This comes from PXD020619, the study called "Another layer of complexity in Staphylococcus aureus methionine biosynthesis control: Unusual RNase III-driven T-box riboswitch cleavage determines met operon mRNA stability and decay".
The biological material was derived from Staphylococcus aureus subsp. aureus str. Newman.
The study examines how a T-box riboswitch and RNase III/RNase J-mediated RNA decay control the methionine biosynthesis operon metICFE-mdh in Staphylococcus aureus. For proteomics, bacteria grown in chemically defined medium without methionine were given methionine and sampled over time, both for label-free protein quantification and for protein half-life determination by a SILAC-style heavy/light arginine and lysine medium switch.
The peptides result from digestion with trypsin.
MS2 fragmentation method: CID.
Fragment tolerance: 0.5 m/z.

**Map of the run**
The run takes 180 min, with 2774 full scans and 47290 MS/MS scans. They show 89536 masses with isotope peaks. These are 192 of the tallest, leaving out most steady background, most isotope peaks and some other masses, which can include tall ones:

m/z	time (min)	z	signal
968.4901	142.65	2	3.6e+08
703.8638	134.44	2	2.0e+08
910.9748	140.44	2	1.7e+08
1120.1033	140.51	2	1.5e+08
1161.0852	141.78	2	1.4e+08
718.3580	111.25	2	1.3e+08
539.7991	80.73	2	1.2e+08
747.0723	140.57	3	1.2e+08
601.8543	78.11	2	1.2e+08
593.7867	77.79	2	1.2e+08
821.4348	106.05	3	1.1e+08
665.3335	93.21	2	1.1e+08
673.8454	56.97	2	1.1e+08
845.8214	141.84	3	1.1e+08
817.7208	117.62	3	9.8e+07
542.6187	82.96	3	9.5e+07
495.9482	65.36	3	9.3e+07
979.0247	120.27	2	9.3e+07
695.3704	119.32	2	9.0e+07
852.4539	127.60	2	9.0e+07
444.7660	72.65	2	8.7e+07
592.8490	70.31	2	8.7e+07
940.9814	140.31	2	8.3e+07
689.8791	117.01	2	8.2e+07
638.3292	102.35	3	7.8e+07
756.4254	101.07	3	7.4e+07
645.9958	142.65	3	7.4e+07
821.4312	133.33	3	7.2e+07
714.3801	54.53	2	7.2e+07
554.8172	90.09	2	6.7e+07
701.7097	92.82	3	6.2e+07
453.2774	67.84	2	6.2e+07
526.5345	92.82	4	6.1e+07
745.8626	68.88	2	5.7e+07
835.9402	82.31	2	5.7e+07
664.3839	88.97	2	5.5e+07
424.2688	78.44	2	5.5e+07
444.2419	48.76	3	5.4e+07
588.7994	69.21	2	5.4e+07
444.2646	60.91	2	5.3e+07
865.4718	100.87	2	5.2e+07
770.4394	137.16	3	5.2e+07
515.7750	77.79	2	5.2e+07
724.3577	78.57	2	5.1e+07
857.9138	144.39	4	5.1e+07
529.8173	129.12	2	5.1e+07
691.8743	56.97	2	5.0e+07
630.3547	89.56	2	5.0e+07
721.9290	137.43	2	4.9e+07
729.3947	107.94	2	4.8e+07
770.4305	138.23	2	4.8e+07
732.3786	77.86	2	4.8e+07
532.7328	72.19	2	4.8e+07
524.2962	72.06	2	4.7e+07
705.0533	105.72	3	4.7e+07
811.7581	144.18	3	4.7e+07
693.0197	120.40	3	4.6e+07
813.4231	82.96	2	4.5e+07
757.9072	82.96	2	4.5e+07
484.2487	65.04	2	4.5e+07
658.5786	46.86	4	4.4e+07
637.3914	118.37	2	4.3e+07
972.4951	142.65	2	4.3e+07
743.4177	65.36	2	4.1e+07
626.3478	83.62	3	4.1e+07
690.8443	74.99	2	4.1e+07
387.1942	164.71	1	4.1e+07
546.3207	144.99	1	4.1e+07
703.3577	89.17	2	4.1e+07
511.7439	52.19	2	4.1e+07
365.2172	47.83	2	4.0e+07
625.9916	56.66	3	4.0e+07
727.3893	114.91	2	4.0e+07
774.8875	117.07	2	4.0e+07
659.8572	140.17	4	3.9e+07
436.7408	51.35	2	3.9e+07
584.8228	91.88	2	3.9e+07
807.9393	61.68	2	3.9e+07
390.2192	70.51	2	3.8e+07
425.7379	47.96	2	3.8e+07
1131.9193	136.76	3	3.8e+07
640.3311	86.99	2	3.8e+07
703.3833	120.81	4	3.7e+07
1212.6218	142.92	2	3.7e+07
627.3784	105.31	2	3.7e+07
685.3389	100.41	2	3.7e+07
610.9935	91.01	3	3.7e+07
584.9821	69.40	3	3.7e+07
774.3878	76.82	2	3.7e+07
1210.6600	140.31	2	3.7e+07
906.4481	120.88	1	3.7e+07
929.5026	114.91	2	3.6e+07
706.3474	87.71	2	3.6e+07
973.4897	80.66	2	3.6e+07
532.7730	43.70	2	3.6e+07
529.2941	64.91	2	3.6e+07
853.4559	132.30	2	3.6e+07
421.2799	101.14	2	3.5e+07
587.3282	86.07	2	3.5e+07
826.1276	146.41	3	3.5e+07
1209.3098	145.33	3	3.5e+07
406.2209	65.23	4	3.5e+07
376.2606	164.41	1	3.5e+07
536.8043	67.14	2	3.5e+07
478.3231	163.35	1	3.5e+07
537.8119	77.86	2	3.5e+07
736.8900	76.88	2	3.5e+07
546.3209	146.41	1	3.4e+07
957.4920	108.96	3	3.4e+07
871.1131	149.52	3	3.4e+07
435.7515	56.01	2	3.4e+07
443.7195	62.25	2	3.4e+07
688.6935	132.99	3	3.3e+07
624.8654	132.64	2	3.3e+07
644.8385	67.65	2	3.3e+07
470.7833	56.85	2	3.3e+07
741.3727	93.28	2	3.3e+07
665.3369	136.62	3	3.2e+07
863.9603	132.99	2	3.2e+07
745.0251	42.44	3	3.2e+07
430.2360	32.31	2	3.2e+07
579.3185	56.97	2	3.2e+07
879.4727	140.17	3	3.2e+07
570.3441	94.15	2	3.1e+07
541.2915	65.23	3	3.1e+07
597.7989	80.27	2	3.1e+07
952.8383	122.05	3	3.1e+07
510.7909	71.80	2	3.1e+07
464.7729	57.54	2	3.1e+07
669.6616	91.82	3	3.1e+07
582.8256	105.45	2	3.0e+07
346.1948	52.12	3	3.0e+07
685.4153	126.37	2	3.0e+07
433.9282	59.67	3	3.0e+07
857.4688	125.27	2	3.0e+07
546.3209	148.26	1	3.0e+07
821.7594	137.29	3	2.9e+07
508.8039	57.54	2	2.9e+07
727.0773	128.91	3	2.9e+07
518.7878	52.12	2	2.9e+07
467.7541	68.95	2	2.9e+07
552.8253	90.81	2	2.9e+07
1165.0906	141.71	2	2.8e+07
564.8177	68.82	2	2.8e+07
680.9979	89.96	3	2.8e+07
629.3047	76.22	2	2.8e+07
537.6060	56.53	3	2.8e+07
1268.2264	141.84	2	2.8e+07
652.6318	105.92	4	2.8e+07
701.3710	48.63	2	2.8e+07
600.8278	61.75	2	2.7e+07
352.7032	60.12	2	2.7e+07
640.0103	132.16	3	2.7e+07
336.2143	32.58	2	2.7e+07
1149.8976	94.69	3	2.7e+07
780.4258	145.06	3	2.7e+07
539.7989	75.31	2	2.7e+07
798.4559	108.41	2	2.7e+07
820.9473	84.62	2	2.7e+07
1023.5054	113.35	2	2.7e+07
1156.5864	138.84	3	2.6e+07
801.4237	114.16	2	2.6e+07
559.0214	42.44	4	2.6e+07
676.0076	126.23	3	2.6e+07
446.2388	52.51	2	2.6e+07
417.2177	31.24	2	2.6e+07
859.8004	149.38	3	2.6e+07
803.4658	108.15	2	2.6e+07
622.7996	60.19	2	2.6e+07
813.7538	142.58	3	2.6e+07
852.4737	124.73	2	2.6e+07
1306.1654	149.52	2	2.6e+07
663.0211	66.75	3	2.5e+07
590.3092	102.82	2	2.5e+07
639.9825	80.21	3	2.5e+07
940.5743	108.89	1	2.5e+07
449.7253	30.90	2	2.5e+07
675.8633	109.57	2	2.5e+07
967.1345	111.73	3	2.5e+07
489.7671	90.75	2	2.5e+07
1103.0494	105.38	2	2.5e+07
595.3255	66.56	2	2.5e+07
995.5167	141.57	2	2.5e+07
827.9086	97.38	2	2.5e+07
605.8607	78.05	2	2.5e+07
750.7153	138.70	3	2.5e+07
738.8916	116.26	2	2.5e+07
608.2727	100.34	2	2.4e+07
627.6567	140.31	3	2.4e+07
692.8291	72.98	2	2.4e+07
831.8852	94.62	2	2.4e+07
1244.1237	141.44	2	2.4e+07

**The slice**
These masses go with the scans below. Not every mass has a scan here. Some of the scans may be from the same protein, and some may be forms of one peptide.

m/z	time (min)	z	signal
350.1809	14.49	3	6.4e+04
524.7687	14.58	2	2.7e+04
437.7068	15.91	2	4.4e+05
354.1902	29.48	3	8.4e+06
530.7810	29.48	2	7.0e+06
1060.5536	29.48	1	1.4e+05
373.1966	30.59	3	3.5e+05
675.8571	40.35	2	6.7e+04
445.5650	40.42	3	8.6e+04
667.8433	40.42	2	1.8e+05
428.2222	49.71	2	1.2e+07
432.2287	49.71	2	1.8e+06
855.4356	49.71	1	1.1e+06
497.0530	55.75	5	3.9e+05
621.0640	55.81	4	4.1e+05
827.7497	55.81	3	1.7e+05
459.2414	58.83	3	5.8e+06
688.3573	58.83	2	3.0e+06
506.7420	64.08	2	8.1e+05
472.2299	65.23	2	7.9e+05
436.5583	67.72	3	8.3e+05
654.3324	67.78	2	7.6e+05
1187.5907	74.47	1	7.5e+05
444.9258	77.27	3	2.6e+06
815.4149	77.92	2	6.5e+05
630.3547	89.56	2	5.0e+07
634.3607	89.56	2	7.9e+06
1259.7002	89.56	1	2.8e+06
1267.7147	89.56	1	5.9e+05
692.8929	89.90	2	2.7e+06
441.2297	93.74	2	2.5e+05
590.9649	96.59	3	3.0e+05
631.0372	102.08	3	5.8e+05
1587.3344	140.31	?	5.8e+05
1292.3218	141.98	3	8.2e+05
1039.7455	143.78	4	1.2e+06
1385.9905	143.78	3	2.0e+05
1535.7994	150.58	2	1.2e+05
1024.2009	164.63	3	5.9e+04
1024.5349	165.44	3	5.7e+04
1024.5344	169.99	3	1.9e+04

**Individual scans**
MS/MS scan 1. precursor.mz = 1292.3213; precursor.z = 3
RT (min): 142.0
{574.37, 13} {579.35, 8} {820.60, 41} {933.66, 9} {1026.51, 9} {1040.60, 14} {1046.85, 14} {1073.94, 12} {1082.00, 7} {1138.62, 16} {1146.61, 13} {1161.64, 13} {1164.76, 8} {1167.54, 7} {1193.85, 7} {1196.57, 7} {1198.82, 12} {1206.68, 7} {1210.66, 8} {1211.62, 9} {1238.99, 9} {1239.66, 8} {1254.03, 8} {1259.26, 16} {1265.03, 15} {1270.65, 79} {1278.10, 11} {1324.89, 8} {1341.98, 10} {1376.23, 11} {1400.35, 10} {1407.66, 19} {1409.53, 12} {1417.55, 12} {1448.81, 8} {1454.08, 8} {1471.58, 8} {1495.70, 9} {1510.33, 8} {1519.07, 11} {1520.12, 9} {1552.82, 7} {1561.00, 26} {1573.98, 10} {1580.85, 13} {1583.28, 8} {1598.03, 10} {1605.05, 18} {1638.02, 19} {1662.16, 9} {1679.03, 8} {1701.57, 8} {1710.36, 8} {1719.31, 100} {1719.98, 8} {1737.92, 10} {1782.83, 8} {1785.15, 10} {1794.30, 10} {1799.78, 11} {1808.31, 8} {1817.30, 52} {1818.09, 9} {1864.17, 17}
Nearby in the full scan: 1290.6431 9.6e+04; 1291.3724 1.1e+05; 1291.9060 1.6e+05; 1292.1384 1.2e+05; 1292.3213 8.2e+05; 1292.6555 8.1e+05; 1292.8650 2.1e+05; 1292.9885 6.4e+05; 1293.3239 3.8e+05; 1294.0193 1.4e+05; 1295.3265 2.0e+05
Assignments:
820.60 y8
1046.85 y10
1324.89 y12
1454.08 y13
1799.78 y16
1210.66 y22^2
1254.03 y23^2
1719.31 y32^2
1817.30 y34^2
1040.60 b9
1073.94 b21^2
1211.62 b23^2
1409.53 y27-H2O^2
1710.36 y32-H2O^2
1138.62 b22-H2O^2
933.66 y9 or b18^2
Assignment: QLPVPMM(ox)NIVN(deam)GGSHSDAPIAFQEFMILPVGATTFK
Estimated confidence: 0.40
Other possibilities: QLPVPMM(ox)NIVNGGSHSDAPIAFQEFMILPVGATTFK isolated at M+1 (0.30); QLPVPM(ox)MNIVNGGSHSDAPIAFQEFMILPVGATTFK isolated at M+1 (0.10); QLPVPMM(ox)N(deam)IVNGGSHSDAPIAFQEFMILPVGATTFK (0.10)

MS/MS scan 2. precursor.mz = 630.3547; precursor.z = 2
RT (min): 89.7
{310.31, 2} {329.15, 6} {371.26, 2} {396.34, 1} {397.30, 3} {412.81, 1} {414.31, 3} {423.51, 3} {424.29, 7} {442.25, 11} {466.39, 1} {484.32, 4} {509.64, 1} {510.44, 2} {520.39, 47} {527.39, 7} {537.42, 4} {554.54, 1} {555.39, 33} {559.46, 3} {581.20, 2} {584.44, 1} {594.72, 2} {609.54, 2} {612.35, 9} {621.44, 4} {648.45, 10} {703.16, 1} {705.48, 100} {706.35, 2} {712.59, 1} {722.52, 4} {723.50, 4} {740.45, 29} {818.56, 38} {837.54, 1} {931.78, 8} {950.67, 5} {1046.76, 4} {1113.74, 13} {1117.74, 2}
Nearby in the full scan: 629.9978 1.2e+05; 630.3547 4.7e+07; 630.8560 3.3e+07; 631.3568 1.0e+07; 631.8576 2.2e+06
Assignments:
310.31 y2
423.51 y3
520.39 y4
648.45 y5
705.48 y6
818.56 y7
931.78 y8
1046.76 y9
1117.74 y10
559.46 y10^2
329.15 b4
442.25 b5
555.39 b6
612.35 b7
740.45 b8
837.54 b9
950.67 b10
1113.74 b11
424.29 b5-H2O
537.42 b6-H2O
722.52 b8-H2O
723.50 b8-NH3
414.31 a5
527.39 a6
621.44 prec-H2O^2
706.35 y6 13C
Assignment: AAADLLGQPLYK
Estimated confidence: 0.99

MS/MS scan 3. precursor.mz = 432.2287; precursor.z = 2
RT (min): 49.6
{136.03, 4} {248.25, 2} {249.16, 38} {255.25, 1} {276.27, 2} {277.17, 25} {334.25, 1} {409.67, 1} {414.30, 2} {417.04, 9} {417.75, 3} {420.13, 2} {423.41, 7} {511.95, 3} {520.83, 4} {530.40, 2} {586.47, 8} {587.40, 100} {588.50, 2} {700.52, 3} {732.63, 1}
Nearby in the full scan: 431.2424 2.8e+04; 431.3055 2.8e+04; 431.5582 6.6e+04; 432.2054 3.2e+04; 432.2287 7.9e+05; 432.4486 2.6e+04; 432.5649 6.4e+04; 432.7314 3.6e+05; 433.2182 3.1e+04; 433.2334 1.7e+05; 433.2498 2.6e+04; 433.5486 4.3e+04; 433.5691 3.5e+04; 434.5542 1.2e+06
Assignments:
530.40 y5
587.40 y6
700.52 y7
277.17 b2
334.25 b3
249.16 a2
423.41 prec-H2O^2
588.50 y6 13C
Assignment: YLGGFNGK(+8)
Estimated confidence: 0.70

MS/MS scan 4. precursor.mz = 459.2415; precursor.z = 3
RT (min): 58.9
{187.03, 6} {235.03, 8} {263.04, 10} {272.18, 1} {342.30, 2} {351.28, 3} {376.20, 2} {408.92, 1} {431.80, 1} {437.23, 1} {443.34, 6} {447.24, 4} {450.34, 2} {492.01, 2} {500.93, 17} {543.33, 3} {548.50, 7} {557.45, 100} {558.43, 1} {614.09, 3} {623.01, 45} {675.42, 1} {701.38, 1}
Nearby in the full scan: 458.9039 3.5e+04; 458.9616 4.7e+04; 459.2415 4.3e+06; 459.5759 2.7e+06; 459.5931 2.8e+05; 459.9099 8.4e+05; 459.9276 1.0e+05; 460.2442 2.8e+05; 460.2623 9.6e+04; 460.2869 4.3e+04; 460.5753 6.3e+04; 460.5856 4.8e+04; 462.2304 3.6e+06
Assignments:
543.33 y5
701.38 y7
351.28 y7^2
500.93 y10^2
557.45 y11^2
623.01 y12^2
263.04 b2
376.20 b3
447.24 b4
187.03 y2-NH3
342.30 y7-H2O^2
548.50 y11-H2O^2
614.09 y12-H2O^2
235.03 a2
Assignment: MMIALDGTPNKGK
Estimated confidence: 0.99

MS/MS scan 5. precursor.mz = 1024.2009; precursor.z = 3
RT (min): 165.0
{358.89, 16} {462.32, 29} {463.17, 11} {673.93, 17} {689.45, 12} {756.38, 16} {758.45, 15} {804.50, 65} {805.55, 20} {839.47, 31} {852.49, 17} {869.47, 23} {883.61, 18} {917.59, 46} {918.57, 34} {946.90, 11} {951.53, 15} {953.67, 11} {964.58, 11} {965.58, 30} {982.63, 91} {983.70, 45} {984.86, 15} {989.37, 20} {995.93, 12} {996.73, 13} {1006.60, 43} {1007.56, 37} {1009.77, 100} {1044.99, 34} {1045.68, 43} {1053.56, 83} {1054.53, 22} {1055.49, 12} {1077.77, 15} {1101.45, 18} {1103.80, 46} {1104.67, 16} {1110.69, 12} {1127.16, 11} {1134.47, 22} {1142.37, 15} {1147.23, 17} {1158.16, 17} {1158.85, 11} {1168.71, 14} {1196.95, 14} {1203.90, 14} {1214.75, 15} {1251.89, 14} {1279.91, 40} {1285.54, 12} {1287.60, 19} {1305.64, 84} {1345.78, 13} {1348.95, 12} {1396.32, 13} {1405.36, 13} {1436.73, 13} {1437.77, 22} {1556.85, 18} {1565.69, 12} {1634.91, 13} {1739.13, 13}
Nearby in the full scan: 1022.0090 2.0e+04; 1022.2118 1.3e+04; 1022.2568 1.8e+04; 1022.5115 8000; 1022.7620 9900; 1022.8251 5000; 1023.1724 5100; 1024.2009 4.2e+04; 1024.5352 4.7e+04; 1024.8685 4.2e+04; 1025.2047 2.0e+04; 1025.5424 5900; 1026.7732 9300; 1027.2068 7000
Assignments:
462.32 y4
689.45 y6
804.50 y7
917.59 y8
1103.80 y10
1436.73 y13
1009.77 y18^2
1044.99 y19^2
1158.16 y21^2
1279.91 y23^2
756.38 b7
869.47 b8
982.63 b9
1053.56 b10
1634.91 b15
1077.77 b20^2
1134.47 b21^2
1305.64 b24^2
1348.95 b25^2
1405.36 b26^2
852.49 b8-NH3
964.58 b9-H2O
965.58 b9-NH3
1396.32 b26-H2O^2
463.17 y4 13C
805.55 y7 13C
918.57 y8 13C
983.70 b9 13C
1054.53 b10 13C
1104.67 y10 13C
Assignment: AVENVNEIIAPEIIEGEFSVLDQVSIDK
Estimated confidence: 0.90

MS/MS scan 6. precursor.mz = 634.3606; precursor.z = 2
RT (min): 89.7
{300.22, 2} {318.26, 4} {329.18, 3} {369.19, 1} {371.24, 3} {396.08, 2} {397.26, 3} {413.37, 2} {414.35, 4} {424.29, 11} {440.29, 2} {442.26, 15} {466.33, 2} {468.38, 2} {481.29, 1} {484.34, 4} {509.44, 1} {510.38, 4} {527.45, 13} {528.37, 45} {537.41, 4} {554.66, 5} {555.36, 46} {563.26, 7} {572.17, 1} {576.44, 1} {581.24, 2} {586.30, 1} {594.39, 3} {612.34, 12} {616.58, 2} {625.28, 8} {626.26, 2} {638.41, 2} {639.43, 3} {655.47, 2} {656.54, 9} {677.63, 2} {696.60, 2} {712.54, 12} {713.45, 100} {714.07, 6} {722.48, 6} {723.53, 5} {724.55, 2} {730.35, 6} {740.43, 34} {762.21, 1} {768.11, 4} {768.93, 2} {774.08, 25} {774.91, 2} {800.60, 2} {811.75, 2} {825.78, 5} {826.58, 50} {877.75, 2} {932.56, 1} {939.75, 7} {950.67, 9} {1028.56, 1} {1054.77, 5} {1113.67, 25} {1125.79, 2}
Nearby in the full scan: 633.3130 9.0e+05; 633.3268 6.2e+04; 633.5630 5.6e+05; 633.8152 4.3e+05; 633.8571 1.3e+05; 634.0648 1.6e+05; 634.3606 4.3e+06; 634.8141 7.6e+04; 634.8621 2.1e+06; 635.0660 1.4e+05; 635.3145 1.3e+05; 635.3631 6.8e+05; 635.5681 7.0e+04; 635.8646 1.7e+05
Relative to scan 2, this peptide measures about 8.01 Da heavier. Shared peaks include scan 2's b4, b5, b6, b7, b8, b10 and b11. Shifted by that mass: that scan's y2 to 318.26, y4 to 528.37, y5 to 656.54, y6 to 713.45, y7 to 826.58.
Assignments:
318.26 y2
528.37 y4
656.54 y5
713.45 y6
826.58 y7
939.75 y8
1054.77 y9
329.18 b4
442.26 b5
555.36 b6
612.34 b7
740.43 b8
950.67 b10
1113.67 b11
300.22 y2-H2O
510.38 y4-H2O
639.43 y5-NH3
424.29 b5-H2O
537.41 b6-H2O
594.39 b7-H2O
722.48 b8-H2O
712.54 a8
625.28 prec-H2O^2
Assignment: AAADLLGQPLYK(+8)
Estimated confidence: 0.99

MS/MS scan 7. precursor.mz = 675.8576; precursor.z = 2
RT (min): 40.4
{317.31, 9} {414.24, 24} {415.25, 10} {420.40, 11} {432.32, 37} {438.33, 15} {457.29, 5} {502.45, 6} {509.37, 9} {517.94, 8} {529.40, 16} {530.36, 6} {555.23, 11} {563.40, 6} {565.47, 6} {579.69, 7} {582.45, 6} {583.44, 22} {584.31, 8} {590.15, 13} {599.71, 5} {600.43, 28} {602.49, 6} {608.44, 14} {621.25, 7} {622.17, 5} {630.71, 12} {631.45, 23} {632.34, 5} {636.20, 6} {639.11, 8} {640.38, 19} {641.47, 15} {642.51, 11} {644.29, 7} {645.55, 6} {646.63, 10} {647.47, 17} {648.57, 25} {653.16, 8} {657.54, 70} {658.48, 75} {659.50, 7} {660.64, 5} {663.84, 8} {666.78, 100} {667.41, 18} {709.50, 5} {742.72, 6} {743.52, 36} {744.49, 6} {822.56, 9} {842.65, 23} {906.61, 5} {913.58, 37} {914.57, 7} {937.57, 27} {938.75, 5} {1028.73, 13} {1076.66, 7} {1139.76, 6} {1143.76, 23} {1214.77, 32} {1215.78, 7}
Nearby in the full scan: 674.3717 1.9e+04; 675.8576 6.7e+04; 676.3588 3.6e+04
Assignments:
414.24 y4
529.40 y5
642.51 y6
743.52 y7
842.65 y8
913.58 y9
457.29 y9^2
1028.73 y10
1143.76 y11
1214.77 y12
438.33 b4
509.37 b5
608.44 b6
709.50 b7
822.56 b8
937.57 b9
1139.76 b11
563.40 y11-H2O^2
420.40 b4-H2O
666.78 prec-H2O^2
530.36 y5 13C
744.49 y7 13C
914.57 y9 13C
938.75 b9 13C
1215.78 y12 13C
Assignment: K(+8)ADDAVTLDTTGK(+8)
Estimated confidence: 0.99

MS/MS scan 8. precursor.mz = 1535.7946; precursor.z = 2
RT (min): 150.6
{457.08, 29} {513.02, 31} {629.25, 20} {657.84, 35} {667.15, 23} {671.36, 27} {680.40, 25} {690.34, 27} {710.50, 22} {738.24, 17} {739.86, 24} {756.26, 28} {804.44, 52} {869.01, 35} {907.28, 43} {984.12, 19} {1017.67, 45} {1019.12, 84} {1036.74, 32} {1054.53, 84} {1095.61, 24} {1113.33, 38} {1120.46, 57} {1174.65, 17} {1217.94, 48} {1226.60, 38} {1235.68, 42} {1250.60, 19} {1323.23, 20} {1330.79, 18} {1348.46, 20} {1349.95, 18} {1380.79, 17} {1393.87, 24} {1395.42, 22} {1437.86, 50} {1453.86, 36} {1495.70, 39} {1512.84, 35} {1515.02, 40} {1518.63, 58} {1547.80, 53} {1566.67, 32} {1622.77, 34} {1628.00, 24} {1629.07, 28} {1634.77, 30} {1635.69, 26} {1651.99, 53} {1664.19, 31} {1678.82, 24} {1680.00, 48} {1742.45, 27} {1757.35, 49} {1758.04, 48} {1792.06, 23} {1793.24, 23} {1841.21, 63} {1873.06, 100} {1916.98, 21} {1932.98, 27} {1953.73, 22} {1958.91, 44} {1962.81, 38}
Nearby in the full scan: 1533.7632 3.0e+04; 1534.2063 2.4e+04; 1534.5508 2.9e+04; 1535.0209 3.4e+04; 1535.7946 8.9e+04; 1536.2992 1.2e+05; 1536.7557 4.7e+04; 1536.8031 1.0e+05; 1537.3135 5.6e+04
The same neutral mass as scan 5, in a different charge state, but 14 min earlier. Recurring here: that scan's b7, b15 and y7.
Assignments:
804.44 y7
1250.60 y11
1678.82 y15
1792.06 y16
513.02 b5
756.26 b7
1634.77 b15
671.36 y6-H2O
738.24 b7-H2O
1635.69 b15 13C
1793.24 y16 13C
Assignment: AVENVNEIIAPEIIEGEFSVLDQVSIDK
Estimated confidence: 0.90

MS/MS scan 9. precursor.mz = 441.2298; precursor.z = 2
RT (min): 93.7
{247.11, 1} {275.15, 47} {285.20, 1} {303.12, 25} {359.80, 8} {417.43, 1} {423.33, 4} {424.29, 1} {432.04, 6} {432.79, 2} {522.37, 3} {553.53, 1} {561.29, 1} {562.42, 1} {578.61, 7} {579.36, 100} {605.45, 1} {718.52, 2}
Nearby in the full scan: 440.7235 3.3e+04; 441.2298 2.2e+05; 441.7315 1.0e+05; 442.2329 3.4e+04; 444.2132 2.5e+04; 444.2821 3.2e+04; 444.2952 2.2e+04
Assignments:
522.37 y5
579.36 y6
303.12 b2
275.15 a2
Assignment: (+26)-YLGGFNGK
Estimated confidence: 0.30

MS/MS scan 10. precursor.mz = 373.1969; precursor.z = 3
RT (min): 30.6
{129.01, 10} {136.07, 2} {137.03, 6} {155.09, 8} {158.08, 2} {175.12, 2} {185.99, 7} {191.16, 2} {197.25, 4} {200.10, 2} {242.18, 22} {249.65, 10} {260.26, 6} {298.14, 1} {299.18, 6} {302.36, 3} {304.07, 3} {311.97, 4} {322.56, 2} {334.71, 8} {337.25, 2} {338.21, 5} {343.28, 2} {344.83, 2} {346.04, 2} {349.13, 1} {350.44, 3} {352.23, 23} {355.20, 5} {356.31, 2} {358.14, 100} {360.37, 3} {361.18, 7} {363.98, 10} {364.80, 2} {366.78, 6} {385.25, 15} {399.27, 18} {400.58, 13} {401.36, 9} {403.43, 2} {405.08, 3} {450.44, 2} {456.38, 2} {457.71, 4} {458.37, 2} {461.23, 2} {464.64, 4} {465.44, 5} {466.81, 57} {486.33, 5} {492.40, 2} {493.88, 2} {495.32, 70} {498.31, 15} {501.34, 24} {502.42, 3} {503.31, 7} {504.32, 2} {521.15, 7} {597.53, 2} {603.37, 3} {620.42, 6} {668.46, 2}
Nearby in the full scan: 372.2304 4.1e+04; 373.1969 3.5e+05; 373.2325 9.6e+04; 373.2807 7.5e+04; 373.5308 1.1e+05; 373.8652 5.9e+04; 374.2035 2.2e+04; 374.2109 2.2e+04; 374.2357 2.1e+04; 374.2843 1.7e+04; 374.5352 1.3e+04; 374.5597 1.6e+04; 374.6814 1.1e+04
Assignments:
399.27 y3
498.31 y4
249.65 y4^2
299.18 y5^2
668.46 y6
334.71 y6^2
385.25 y7^2
466.81 y8^2
495.32 y9^2
129.01 b1
185.99 b2
521.15 b5
620.42 b6
Assignment: (cam)-AGYTAVVSHR
Estimated confidence: 0.80

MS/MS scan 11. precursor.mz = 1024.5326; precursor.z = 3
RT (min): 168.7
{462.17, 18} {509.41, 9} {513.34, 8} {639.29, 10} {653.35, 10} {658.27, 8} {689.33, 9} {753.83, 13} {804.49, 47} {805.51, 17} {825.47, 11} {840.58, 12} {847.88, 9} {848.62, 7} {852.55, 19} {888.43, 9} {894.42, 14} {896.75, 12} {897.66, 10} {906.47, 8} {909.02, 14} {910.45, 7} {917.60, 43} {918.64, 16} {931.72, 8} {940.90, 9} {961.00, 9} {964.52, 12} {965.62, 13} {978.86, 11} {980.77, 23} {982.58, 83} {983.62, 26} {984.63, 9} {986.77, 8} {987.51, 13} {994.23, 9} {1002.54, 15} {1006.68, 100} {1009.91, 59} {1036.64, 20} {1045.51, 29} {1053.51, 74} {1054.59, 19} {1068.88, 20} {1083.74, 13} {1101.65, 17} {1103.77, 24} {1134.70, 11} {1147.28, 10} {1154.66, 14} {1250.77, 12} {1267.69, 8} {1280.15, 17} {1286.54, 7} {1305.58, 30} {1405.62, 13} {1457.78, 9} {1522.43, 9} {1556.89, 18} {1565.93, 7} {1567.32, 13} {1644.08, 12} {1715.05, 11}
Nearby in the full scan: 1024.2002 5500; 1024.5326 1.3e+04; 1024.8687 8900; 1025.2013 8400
Assignments:
462.17 y4
689.33 y6
804.49 y7
917.60 y8
1103.77 y10
1250.77 y11
1565.93 y14
896.75 y16^2
961.00 y17^2
1009.91 y18^2
1045.51 y19^2
1101.65 y20^2
1280.15 y23^2
513.34 b5
982.58 b9
1053.51 b10
753.83 b14^2
1305.58 b24^2
1405.62 b26^2
852.55 b8-NH3
964.52 b9-H2O
965.62 b9-NH3
1068.88 b20-H2O^2
805.51 y7 13C
918.64 y8 13C
983.62 b9 13C
1054.59 b10 13C
Assignment: AVENVNEIIAPEIIEGEFSVLDQVSIDK isolated at M+1
Estimated confidence: 0.70
Other possibilities: AVENVN(deam)EIIAPEIIEGEFSVLDQVSIDK (0.05)
Either deamidation, or the instrument picked a heavier isotope.

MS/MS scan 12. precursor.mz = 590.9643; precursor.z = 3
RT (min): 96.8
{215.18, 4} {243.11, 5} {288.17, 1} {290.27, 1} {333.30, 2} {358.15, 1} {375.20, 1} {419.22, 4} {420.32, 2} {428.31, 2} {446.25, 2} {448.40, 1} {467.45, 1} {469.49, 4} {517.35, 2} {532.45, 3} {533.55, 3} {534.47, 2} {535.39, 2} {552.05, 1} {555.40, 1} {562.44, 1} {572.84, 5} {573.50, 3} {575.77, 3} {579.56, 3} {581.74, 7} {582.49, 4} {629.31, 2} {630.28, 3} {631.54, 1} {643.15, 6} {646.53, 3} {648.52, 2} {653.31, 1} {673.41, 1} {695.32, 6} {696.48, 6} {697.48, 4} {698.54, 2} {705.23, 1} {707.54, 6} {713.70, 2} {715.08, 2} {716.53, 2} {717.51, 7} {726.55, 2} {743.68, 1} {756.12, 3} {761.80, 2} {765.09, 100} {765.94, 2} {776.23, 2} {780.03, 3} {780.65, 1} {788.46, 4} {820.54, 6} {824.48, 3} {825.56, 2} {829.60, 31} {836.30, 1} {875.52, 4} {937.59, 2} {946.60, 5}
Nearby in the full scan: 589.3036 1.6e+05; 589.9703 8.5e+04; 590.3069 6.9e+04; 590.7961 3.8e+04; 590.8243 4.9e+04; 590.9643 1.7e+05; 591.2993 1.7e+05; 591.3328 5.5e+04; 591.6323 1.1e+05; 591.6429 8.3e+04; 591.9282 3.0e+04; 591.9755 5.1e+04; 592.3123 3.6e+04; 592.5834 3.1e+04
Assignments:
765.09 y13^2
829.60 y14^2
243.11 b2
215.18 a2
Assignment: IEDELYETAKFDGIK
Estimated confidence: 0.99

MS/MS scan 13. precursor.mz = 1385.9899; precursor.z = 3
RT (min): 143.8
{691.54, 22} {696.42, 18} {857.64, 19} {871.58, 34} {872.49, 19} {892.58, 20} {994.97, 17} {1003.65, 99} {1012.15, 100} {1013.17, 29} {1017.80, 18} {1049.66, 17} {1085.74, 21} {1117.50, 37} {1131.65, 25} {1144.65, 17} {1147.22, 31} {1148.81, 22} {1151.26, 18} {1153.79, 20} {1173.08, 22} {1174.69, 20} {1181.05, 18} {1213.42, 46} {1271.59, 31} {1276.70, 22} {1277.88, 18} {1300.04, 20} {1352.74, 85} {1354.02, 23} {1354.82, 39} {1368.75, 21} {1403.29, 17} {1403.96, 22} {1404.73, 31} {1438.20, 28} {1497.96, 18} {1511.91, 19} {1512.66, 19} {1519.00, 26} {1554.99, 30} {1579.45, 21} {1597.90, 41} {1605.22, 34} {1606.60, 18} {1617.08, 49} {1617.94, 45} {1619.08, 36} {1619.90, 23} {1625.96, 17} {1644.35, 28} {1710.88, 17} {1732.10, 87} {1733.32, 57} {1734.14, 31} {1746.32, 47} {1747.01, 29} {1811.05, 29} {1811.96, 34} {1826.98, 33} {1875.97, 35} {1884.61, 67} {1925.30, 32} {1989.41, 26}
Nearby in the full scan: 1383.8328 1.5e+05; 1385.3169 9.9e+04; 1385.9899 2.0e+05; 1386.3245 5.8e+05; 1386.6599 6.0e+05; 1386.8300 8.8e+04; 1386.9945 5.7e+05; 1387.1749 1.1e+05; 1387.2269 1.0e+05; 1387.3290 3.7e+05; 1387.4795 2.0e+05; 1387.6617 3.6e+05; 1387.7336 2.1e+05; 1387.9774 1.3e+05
Assignments:
691.54 y5
1049.66 y8
1352.74 y11
1811.05 y15
1213.42 y20^2
871.58 b8
1276.70 b11
1404.73 b12
1617.08 b14
1732.10 b15
1012.15 b17^2
1117.50 b19^2
872.49 b8 13C
1277.88 b11 13C
1617.94 b14 13C
1811.96 y15 13C
Assignment: RTAAEQVDYLEQLVDKYPIITIEDGMDENDWDGWK
Estimated confidence: 0.90

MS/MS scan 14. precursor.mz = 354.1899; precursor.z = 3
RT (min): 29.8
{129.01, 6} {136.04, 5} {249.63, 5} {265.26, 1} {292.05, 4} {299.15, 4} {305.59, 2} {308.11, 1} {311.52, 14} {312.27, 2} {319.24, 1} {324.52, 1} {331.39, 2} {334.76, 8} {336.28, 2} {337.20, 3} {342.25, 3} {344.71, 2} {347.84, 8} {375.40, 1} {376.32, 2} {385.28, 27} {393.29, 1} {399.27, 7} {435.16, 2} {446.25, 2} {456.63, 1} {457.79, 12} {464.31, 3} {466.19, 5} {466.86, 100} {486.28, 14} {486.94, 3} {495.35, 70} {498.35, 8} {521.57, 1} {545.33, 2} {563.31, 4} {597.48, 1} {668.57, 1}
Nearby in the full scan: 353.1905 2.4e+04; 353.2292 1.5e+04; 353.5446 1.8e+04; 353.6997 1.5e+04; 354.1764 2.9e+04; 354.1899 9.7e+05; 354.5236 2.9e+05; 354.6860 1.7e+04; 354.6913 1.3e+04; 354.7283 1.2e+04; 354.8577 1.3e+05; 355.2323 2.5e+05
Assignments:
399.27 y3
498.35 y4
249.63 y4^2
299.15 y5^2
334.76 y6^2
385.28 y7^2
466.86 y8^2
311.52 y8^3
495.35 y9^2
129.01 b2
292.05 b3
464.31 b5
563.31 b6
457.79 y8-H2O^2
486.28 y9-H2O^2
545.33 b6-H2O
136.04 Imm-Y
Assignment: AGYTAVVSHR
Estimated confidence: 0.99

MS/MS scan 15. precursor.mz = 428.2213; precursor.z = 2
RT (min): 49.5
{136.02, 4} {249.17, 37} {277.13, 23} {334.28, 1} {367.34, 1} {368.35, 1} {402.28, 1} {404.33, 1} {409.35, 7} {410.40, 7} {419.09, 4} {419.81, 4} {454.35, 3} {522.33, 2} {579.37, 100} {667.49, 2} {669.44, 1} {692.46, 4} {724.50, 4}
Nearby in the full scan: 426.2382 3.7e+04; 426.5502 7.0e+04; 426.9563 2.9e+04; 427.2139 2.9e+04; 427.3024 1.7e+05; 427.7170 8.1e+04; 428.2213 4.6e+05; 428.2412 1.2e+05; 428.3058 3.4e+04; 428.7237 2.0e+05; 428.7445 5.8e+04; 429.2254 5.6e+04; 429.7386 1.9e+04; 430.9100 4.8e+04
Assignments:
522.33 y5
579.37 y6
277.13 b2
334.28 b3
249.17 a2
Assignment: YLGGFNGK
Estimated confidence: 0.90

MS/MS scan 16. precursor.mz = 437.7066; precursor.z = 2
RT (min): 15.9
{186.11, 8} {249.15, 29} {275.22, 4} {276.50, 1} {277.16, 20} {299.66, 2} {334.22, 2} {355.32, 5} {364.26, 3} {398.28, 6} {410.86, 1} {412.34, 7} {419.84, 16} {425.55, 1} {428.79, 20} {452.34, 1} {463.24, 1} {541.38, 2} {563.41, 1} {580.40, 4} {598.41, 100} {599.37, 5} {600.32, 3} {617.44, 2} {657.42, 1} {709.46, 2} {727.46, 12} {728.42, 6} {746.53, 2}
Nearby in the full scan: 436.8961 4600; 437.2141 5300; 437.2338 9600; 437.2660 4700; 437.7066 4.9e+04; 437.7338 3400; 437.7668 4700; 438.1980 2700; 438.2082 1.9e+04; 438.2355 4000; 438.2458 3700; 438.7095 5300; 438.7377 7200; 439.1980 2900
Assignments:
275.22 y3
412.34 y4
598.41 y6
299.66 y6^2
727.46 y7
364.26 y7^2
277.16 b2
334.22 b3
463.24 b4
600.32 b5
728.42 b7
580.40 y6-H2O
709.46 y7-H2O
355.32 y7-H2O^2
249.15 a2
428.79 prec-H2O^2
599.37 y6 13C
Assignment: FEGEHGAK
Estimated confidence: 0.99

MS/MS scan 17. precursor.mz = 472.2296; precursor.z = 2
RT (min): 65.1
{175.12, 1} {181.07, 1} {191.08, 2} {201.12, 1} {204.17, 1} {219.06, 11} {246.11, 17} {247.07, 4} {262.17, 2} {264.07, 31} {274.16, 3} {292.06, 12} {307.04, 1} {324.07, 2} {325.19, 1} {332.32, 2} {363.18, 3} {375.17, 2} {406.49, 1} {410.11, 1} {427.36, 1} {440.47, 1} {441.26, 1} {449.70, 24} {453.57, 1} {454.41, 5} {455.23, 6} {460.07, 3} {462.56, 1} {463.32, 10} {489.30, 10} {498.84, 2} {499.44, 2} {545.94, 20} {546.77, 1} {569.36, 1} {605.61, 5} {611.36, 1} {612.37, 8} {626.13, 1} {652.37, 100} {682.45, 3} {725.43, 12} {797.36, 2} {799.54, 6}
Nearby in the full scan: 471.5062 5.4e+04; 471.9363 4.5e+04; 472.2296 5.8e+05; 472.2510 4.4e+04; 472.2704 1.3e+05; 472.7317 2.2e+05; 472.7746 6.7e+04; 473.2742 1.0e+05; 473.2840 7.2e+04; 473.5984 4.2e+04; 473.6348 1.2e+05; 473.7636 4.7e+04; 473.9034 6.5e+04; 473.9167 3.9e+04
Assignments:
262.17 y2
489.30 y4
652.37 y5
799.54 y6
292.06 b2
455.23 b3
682.45 b5
797.36 b6
274.16 b2-H2O
264.07 a2
463.32 prec-H2O^2
Assignment: (cam)-SFYNLDK
Estimated confidence: 0.85

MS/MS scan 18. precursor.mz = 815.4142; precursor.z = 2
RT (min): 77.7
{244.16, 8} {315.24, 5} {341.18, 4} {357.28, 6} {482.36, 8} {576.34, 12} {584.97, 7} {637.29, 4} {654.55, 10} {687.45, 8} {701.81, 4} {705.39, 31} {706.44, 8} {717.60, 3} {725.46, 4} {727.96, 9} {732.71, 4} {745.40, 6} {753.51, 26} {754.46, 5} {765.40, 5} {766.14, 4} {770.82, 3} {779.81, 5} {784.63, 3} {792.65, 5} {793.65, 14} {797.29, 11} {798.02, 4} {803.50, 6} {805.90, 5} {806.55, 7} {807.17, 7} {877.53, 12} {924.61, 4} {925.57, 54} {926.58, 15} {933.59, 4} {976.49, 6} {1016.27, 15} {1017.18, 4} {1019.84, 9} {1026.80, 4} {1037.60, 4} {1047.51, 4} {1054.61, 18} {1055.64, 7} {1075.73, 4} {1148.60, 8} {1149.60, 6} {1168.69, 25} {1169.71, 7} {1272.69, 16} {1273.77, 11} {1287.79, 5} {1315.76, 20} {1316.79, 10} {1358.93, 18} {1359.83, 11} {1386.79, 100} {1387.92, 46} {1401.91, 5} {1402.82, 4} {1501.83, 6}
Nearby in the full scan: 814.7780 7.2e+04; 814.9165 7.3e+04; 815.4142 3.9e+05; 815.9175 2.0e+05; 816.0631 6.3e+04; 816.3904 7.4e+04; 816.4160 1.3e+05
Assignments:
244.16 y2
315.24 y3
576.34 y6
705.39 y7
877.53 y9
976.49 y10
1047.51 y11
1148.60 y12
482.36 b4
654.55 b6
753.51 b7
925.57 b9
1054.61 b10
1168.69 b12
1315.76 b13
1386.79 b14
687.45 y7-H2O
803.50 y8-NH3
637.29 b6-NH3
792.65 b8-H2O
793.65 b8-NH3
1037.60 b10-NH3
725.46 a7
1287.79 a13
806.55 prec-H2O^2
706.44 y7 13C
754.46 b7 13C
926.58 b9 13C
1055.64 b10 13C
1149.60 y12 13C
1169.71 b12 13C
1316.79 b13 13C
1387.92 b14 13C
Assignment: (+26)-RGLETAVGDEGGFAPK
Estimated confidence: 0.75

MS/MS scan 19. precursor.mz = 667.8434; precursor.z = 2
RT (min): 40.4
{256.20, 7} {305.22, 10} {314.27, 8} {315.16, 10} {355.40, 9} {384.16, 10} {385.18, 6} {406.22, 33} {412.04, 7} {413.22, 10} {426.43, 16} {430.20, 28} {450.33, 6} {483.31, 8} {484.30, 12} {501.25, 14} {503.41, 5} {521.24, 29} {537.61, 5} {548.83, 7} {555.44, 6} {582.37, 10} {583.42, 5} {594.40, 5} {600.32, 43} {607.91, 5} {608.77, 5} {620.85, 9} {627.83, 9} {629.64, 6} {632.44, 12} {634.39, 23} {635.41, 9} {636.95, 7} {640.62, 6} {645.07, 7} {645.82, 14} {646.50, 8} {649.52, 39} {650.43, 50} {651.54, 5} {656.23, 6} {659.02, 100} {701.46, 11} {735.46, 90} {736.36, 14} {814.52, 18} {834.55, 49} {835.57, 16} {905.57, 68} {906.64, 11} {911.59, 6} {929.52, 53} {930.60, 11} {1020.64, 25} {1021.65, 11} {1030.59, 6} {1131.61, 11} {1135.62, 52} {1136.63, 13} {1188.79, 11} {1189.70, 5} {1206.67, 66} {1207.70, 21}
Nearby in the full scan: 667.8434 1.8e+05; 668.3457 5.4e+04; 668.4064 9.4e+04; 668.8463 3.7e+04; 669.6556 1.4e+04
Assignments:
305.22 y3
406.22 y4
521.24 y5
634.39 y6
735.46 y7
834.55 y8
905.57 y9
1020.64 y10
1135.62 y11
1206.67 y12
315.16 b3
430.20 b4
501.25 b5
600.32 b6
701.46 b7
814.52 b8
929.52 b9
1030.59 b10
1131.61 b11
503.41 y5-H2O
413.22 b4-NH3
483.31 b5-H2O
484.30 b5-NH3
582.37 b6-H2O
911.59 b9-H2O
659.02 prec-H2O^2
635.41 y6 13C
736.36 y7 13C
835.57 y8 13C
906.64 y9 13C
930.60 b9 13C
1021.65 y10 13C
1136.63 y11 13C
1207.70 y12 13C
Assignment: KADDAVTLDTTGK
Estimated confidence: 0.99

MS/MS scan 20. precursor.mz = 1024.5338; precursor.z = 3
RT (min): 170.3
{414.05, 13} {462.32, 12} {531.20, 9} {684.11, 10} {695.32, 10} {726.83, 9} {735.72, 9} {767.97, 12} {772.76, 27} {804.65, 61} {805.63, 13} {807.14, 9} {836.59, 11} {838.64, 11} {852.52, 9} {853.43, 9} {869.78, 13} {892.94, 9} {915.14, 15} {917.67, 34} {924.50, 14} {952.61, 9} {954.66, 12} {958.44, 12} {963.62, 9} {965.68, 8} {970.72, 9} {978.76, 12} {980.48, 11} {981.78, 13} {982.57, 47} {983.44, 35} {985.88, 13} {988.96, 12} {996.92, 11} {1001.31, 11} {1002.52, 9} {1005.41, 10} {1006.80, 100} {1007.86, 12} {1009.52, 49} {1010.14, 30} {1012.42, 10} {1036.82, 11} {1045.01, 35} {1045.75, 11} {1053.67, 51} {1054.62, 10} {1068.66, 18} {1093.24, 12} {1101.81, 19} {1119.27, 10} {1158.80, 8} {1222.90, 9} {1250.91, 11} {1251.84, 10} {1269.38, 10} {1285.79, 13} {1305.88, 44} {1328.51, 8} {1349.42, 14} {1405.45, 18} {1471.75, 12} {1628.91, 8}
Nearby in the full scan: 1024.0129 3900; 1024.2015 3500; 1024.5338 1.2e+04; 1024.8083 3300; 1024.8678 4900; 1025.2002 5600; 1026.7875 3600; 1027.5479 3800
Assignments:
462.32 y4
804.65 y7
917.67 y8
1250.91 y11
1009.52 y18^2
1045.01 y19^2
1101.81 y20^2
1222.90 y22^2
982.57 b9
1053.67 b10
1405.45 b26^2
852.52 b8-NH3
965.68 b9-NH3
1068.66 b20-H2O^2
954.66 a9
805.63 y7 13C
983.44 b9 13C
1054.62 b10 13C
1251.84 y11 13C
Assignment: AVENVNEIIAPEIIEGEFSVLDQVSIDK isolated at M+1
Estimated confidence: 0.85

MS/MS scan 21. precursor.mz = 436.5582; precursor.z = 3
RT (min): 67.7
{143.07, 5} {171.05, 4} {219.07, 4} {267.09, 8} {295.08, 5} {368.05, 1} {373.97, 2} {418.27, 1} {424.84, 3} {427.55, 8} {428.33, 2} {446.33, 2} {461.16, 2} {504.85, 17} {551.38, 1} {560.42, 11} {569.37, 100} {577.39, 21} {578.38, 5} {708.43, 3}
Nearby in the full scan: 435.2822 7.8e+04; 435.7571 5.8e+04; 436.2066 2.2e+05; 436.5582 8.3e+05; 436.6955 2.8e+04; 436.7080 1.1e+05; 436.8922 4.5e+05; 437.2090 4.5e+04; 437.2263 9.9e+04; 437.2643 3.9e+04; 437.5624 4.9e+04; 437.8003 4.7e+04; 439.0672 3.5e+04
Assignments:
504.85 y8^2
569.37 y9^2
171.05 b2
560.42 y9-H2O^2
143.07 a2
Assignment: GIESNFEDLKR
Estimated confidence: 0.90

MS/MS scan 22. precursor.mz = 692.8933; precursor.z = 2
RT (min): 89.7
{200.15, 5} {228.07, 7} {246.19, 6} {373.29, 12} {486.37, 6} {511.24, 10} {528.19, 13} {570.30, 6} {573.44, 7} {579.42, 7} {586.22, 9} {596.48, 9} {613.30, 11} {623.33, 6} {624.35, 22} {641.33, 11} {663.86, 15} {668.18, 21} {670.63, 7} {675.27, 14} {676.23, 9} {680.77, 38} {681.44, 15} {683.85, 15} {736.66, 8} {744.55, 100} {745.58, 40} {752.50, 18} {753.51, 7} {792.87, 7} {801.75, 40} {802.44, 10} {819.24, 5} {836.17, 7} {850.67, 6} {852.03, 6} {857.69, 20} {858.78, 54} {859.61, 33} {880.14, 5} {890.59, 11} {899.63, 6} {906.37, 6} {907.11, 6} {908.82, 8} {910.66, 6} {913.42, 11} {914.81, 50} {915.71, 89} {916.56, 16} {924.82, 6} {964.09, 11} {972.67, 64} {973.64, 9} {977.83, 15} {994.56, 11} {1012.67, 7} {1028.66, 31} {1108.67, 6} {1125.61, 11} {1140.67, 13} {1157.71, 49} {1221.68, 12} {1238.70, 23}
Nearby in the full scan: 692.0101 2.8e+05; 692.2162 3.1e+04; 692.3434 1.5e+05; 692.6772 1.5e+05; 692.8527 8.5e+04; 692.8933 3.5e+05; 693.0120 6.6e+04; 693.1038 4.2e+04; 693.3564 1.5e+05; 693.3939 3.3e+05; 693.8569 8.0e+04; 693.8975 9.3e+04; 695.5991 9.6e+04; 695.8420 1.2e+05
Assignments:
373.29 y3
486.37 y4
573.44 y5
744.55 y7
857.69 y8
914.81 y9
1028.66 y10
1157.71 y11
579.42 y11^2
228.07 b2
528.19 b5
641.33 b6
899.63 b9
1012.67 b10
1125.61 b11
1238.70 b12
1140.67 y11-NH3
511.24 b5-NH3
623.33 b6-H2O
624.35 b6-NH3
681.44 b7-NH3
994.56 b10-H2O
1108.67 b11-NH3
1221.68 b12-NH3
200.15 a2
683.85 prec-H2O^2
745.58 y7 13C
Assignment: (cam)-GIENGIGNSILIK
Estimated confidence: 0.25

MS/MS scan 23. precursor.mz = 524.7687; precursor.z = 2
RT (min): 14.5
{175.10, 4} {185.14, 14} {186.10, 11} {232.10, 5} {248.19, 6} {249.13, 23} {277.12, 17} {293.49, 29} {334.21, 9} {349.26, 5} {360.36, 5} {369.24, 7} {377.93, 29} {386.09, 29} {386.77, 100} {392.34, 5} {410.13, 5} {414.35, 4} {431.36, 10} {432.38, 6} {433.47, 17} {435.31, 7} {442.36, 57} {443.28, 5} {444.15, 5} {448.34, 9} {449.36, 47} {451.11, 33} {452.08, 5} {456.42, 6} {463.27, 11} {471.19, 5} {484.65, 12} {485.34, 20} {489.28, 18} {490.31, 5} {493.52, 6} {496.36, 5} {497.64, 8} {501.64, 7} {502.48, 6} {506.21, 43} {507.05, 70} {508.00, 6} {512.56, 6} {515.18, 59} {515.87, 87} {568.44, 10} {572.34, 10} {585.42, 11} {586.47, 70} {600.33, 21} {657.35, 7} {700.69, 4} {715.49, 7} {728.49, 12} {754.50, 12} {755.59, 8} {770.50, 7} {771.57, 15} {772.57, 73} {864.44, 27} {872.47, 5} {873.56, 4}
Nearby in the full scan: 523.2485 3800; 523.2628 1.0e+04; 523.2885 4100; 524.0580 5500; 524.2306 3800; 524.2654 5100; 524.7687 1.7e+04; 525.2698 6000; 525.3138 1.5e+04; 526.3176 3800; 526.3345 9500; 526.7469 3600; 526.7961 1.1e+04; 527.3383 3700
Compared with scan 16, this peptide measures about 174.12 Da heavier. The peaks in common include scan 16's b2, b3, b4, b5 and b7. Shifted by that mass, divided by the ion's charge: that scan's y3 to 449.36 (y4 here), y4 to 586.47 (y5 here), y6 to 772.57 (y7 here), y6^2 to 386.77 (y7^2 here), y7^2 to 451.11 (y8^2 here).
Assignments:
185.14 y1
392.34 y3
449.36 y4
586.47 y5
715.49 y6
772.57 y7
386.77 y7^2
451.11 y8^2
277.12 b2
334.21 b3
463.27 b4
600.33 b5
657.35 b6
728.49 b7
864.44 b8
754.50 y7-H2O
377.93 y7-H2O^2
249.13 a2
572.34 a5
515.87 prec-H2O^2
Assignment: FEGEHGAK(+8)R(+10)
Estimated confidence: 0.99

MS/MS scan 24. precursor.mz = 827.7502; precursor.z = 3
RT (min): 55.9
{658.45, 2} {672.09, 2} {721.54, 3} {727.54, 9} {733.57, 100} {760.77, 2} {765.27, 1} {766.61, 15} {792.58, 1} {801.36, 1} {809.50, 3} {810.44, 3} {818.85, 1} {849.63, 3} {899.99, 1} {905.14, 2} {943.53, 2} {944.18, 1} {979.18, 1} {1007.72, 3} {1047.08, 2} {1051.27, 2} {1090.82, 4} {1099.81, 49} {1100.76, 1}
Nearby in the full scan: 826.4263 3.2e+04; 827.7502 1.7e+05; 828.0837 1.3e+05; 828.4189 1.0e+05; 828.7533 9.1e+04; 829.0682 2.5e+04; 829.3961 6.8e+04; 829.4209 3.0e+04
Assignments:
849.63 y15^2
1007.72 y19^2
1051.27 y20^2
1099.81 y21^2
733.57 y21^3
727.54 y21-H2O^3
766.61 y22^3 or b9-H2O
Assignment: ALVPSGASTGEHEAVELRDGDKSR
Estimated confidence: 0.90

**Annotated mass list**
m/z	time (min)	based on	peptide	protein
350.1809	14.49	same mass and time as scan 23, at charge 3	FEGEHGAK(+8)R(+10)	eno
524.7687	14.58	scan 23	FEGEHGAK(+8)R(+10)	eno
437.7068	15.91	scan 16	FEGEHGAK	eno
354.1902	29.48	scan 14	AGYTAVVSHR	eno
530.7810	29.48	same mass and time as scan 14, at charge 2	AGYTAVVSHR	eno
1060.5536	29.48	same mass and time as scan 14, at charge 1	AGYTAVVSHR	eno
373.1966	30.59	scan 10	(cam)-AGYTAVVSHR (uncertain)	eno, if the peptide is right
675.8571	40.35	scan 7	K(+8)ADDAVTLDTTGK(+8)	cmk
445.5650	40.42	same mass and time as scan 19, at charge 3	KADDAVTLDTTGK	cmk
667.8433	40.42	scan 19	KADDAVTLDTTGK	cmk
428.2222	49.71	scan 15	YLGGFNGK	eno
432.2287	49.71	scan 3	YLGGFNGK(+8) (uncertain)	eno, if the peptide is right
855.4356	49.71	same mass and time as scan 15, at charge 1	YLGGFNGK	eno
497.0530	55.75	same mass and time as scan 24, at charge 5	ALVPSGASTGEHEAVELRDGDKSR	eno
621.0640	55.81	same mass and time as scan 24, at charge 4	ALVPSGASTGEHEAVELRDGDKSR	eno
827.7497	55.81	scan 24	ALVPSGASTGEHEAVELRDGDKSR	eno
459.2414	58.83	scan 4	MMIALDGTPNKGK	eno
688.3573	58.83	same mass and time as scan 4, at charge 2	MMIALDGTPNKGK	eno
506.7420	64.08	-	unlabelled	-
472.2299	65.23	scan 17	(cam)-SFYNLDK	eno
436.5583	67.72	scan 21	GIESNFEDLKR	cmk
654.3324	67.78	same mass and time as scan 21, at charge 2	GIESNFEDLKR	cmk
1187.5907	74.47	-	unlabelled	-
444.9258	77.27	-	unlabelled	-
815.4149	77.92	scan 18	(+26)-RGLETAVGDEGGFAPK (uncertain)	eno, if the peptide is right
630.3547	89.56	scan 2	AAADLLGQPLYK	eno
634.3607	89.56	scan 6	AAADLLGQPLYK(+8)	eno
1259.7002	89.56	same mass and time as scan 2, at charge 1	AAADLLGQPLYK	eno
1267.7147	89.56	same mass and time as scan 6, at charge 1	AAADLLGQPLYK(+8)	eno
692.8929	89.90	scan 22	(cam)-GIENGIGNSILIK (only a guess)	eno, if the peptide is right
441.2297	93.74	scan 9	(+26)-YLGGFNGK (only a guess)	eno, if the peptide is right
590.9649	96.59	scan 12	IEDELYETAKFDGIK	a variant or close relative of eno
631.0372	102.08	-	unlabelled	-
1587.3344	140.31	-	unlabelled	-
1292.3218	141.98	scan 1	QLPVPMM(ox)NIVN(deam)GGSHSDAPIAFQEFMILPVGATTFK (modification uncertain)	eno
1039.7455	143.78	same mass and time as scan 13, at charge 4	RTAAEQVDYLEQLVDKYPIITIEDGMDENDWDGWK	eno
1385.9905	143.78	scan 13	RTAAEQVDYLEQLVDKYPIITIEDGMDENDWDGWK	eno
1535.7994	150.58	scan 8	AVENVNEIIAPEIIEGEFSVLDQVSIDK	eno
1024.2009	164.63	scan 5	AVENVNEIIAPEIIEGEFSVLDQVSIDK	eno
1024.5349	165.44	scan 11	AVENVNEIIAPEIIEGEFSVLDQVSIDK isolated at M+1 (uncertain)	eno, if the peptide is right
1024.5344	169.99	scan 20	AVENVNEIIAPEIIEGEFSVLDQVSIDK isolated at M+1	eno

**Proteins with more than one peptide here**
- Scans 1, 2, 4, 5, 6, 8, 12, 13, 14, 15, 16, 17, 20, 23 and 24: 12 peptides of Enolase (eno, A6QF85) or of its close relatives. Scans 3, 9, 10, 11, 18 and 22 may belong here too.
- Scans 7, 19 and 21: 2 peptides of Cytidylate kinase (cmk, A6QH26). These scans cover residues 161-171 and 190-202 of its 219 residues.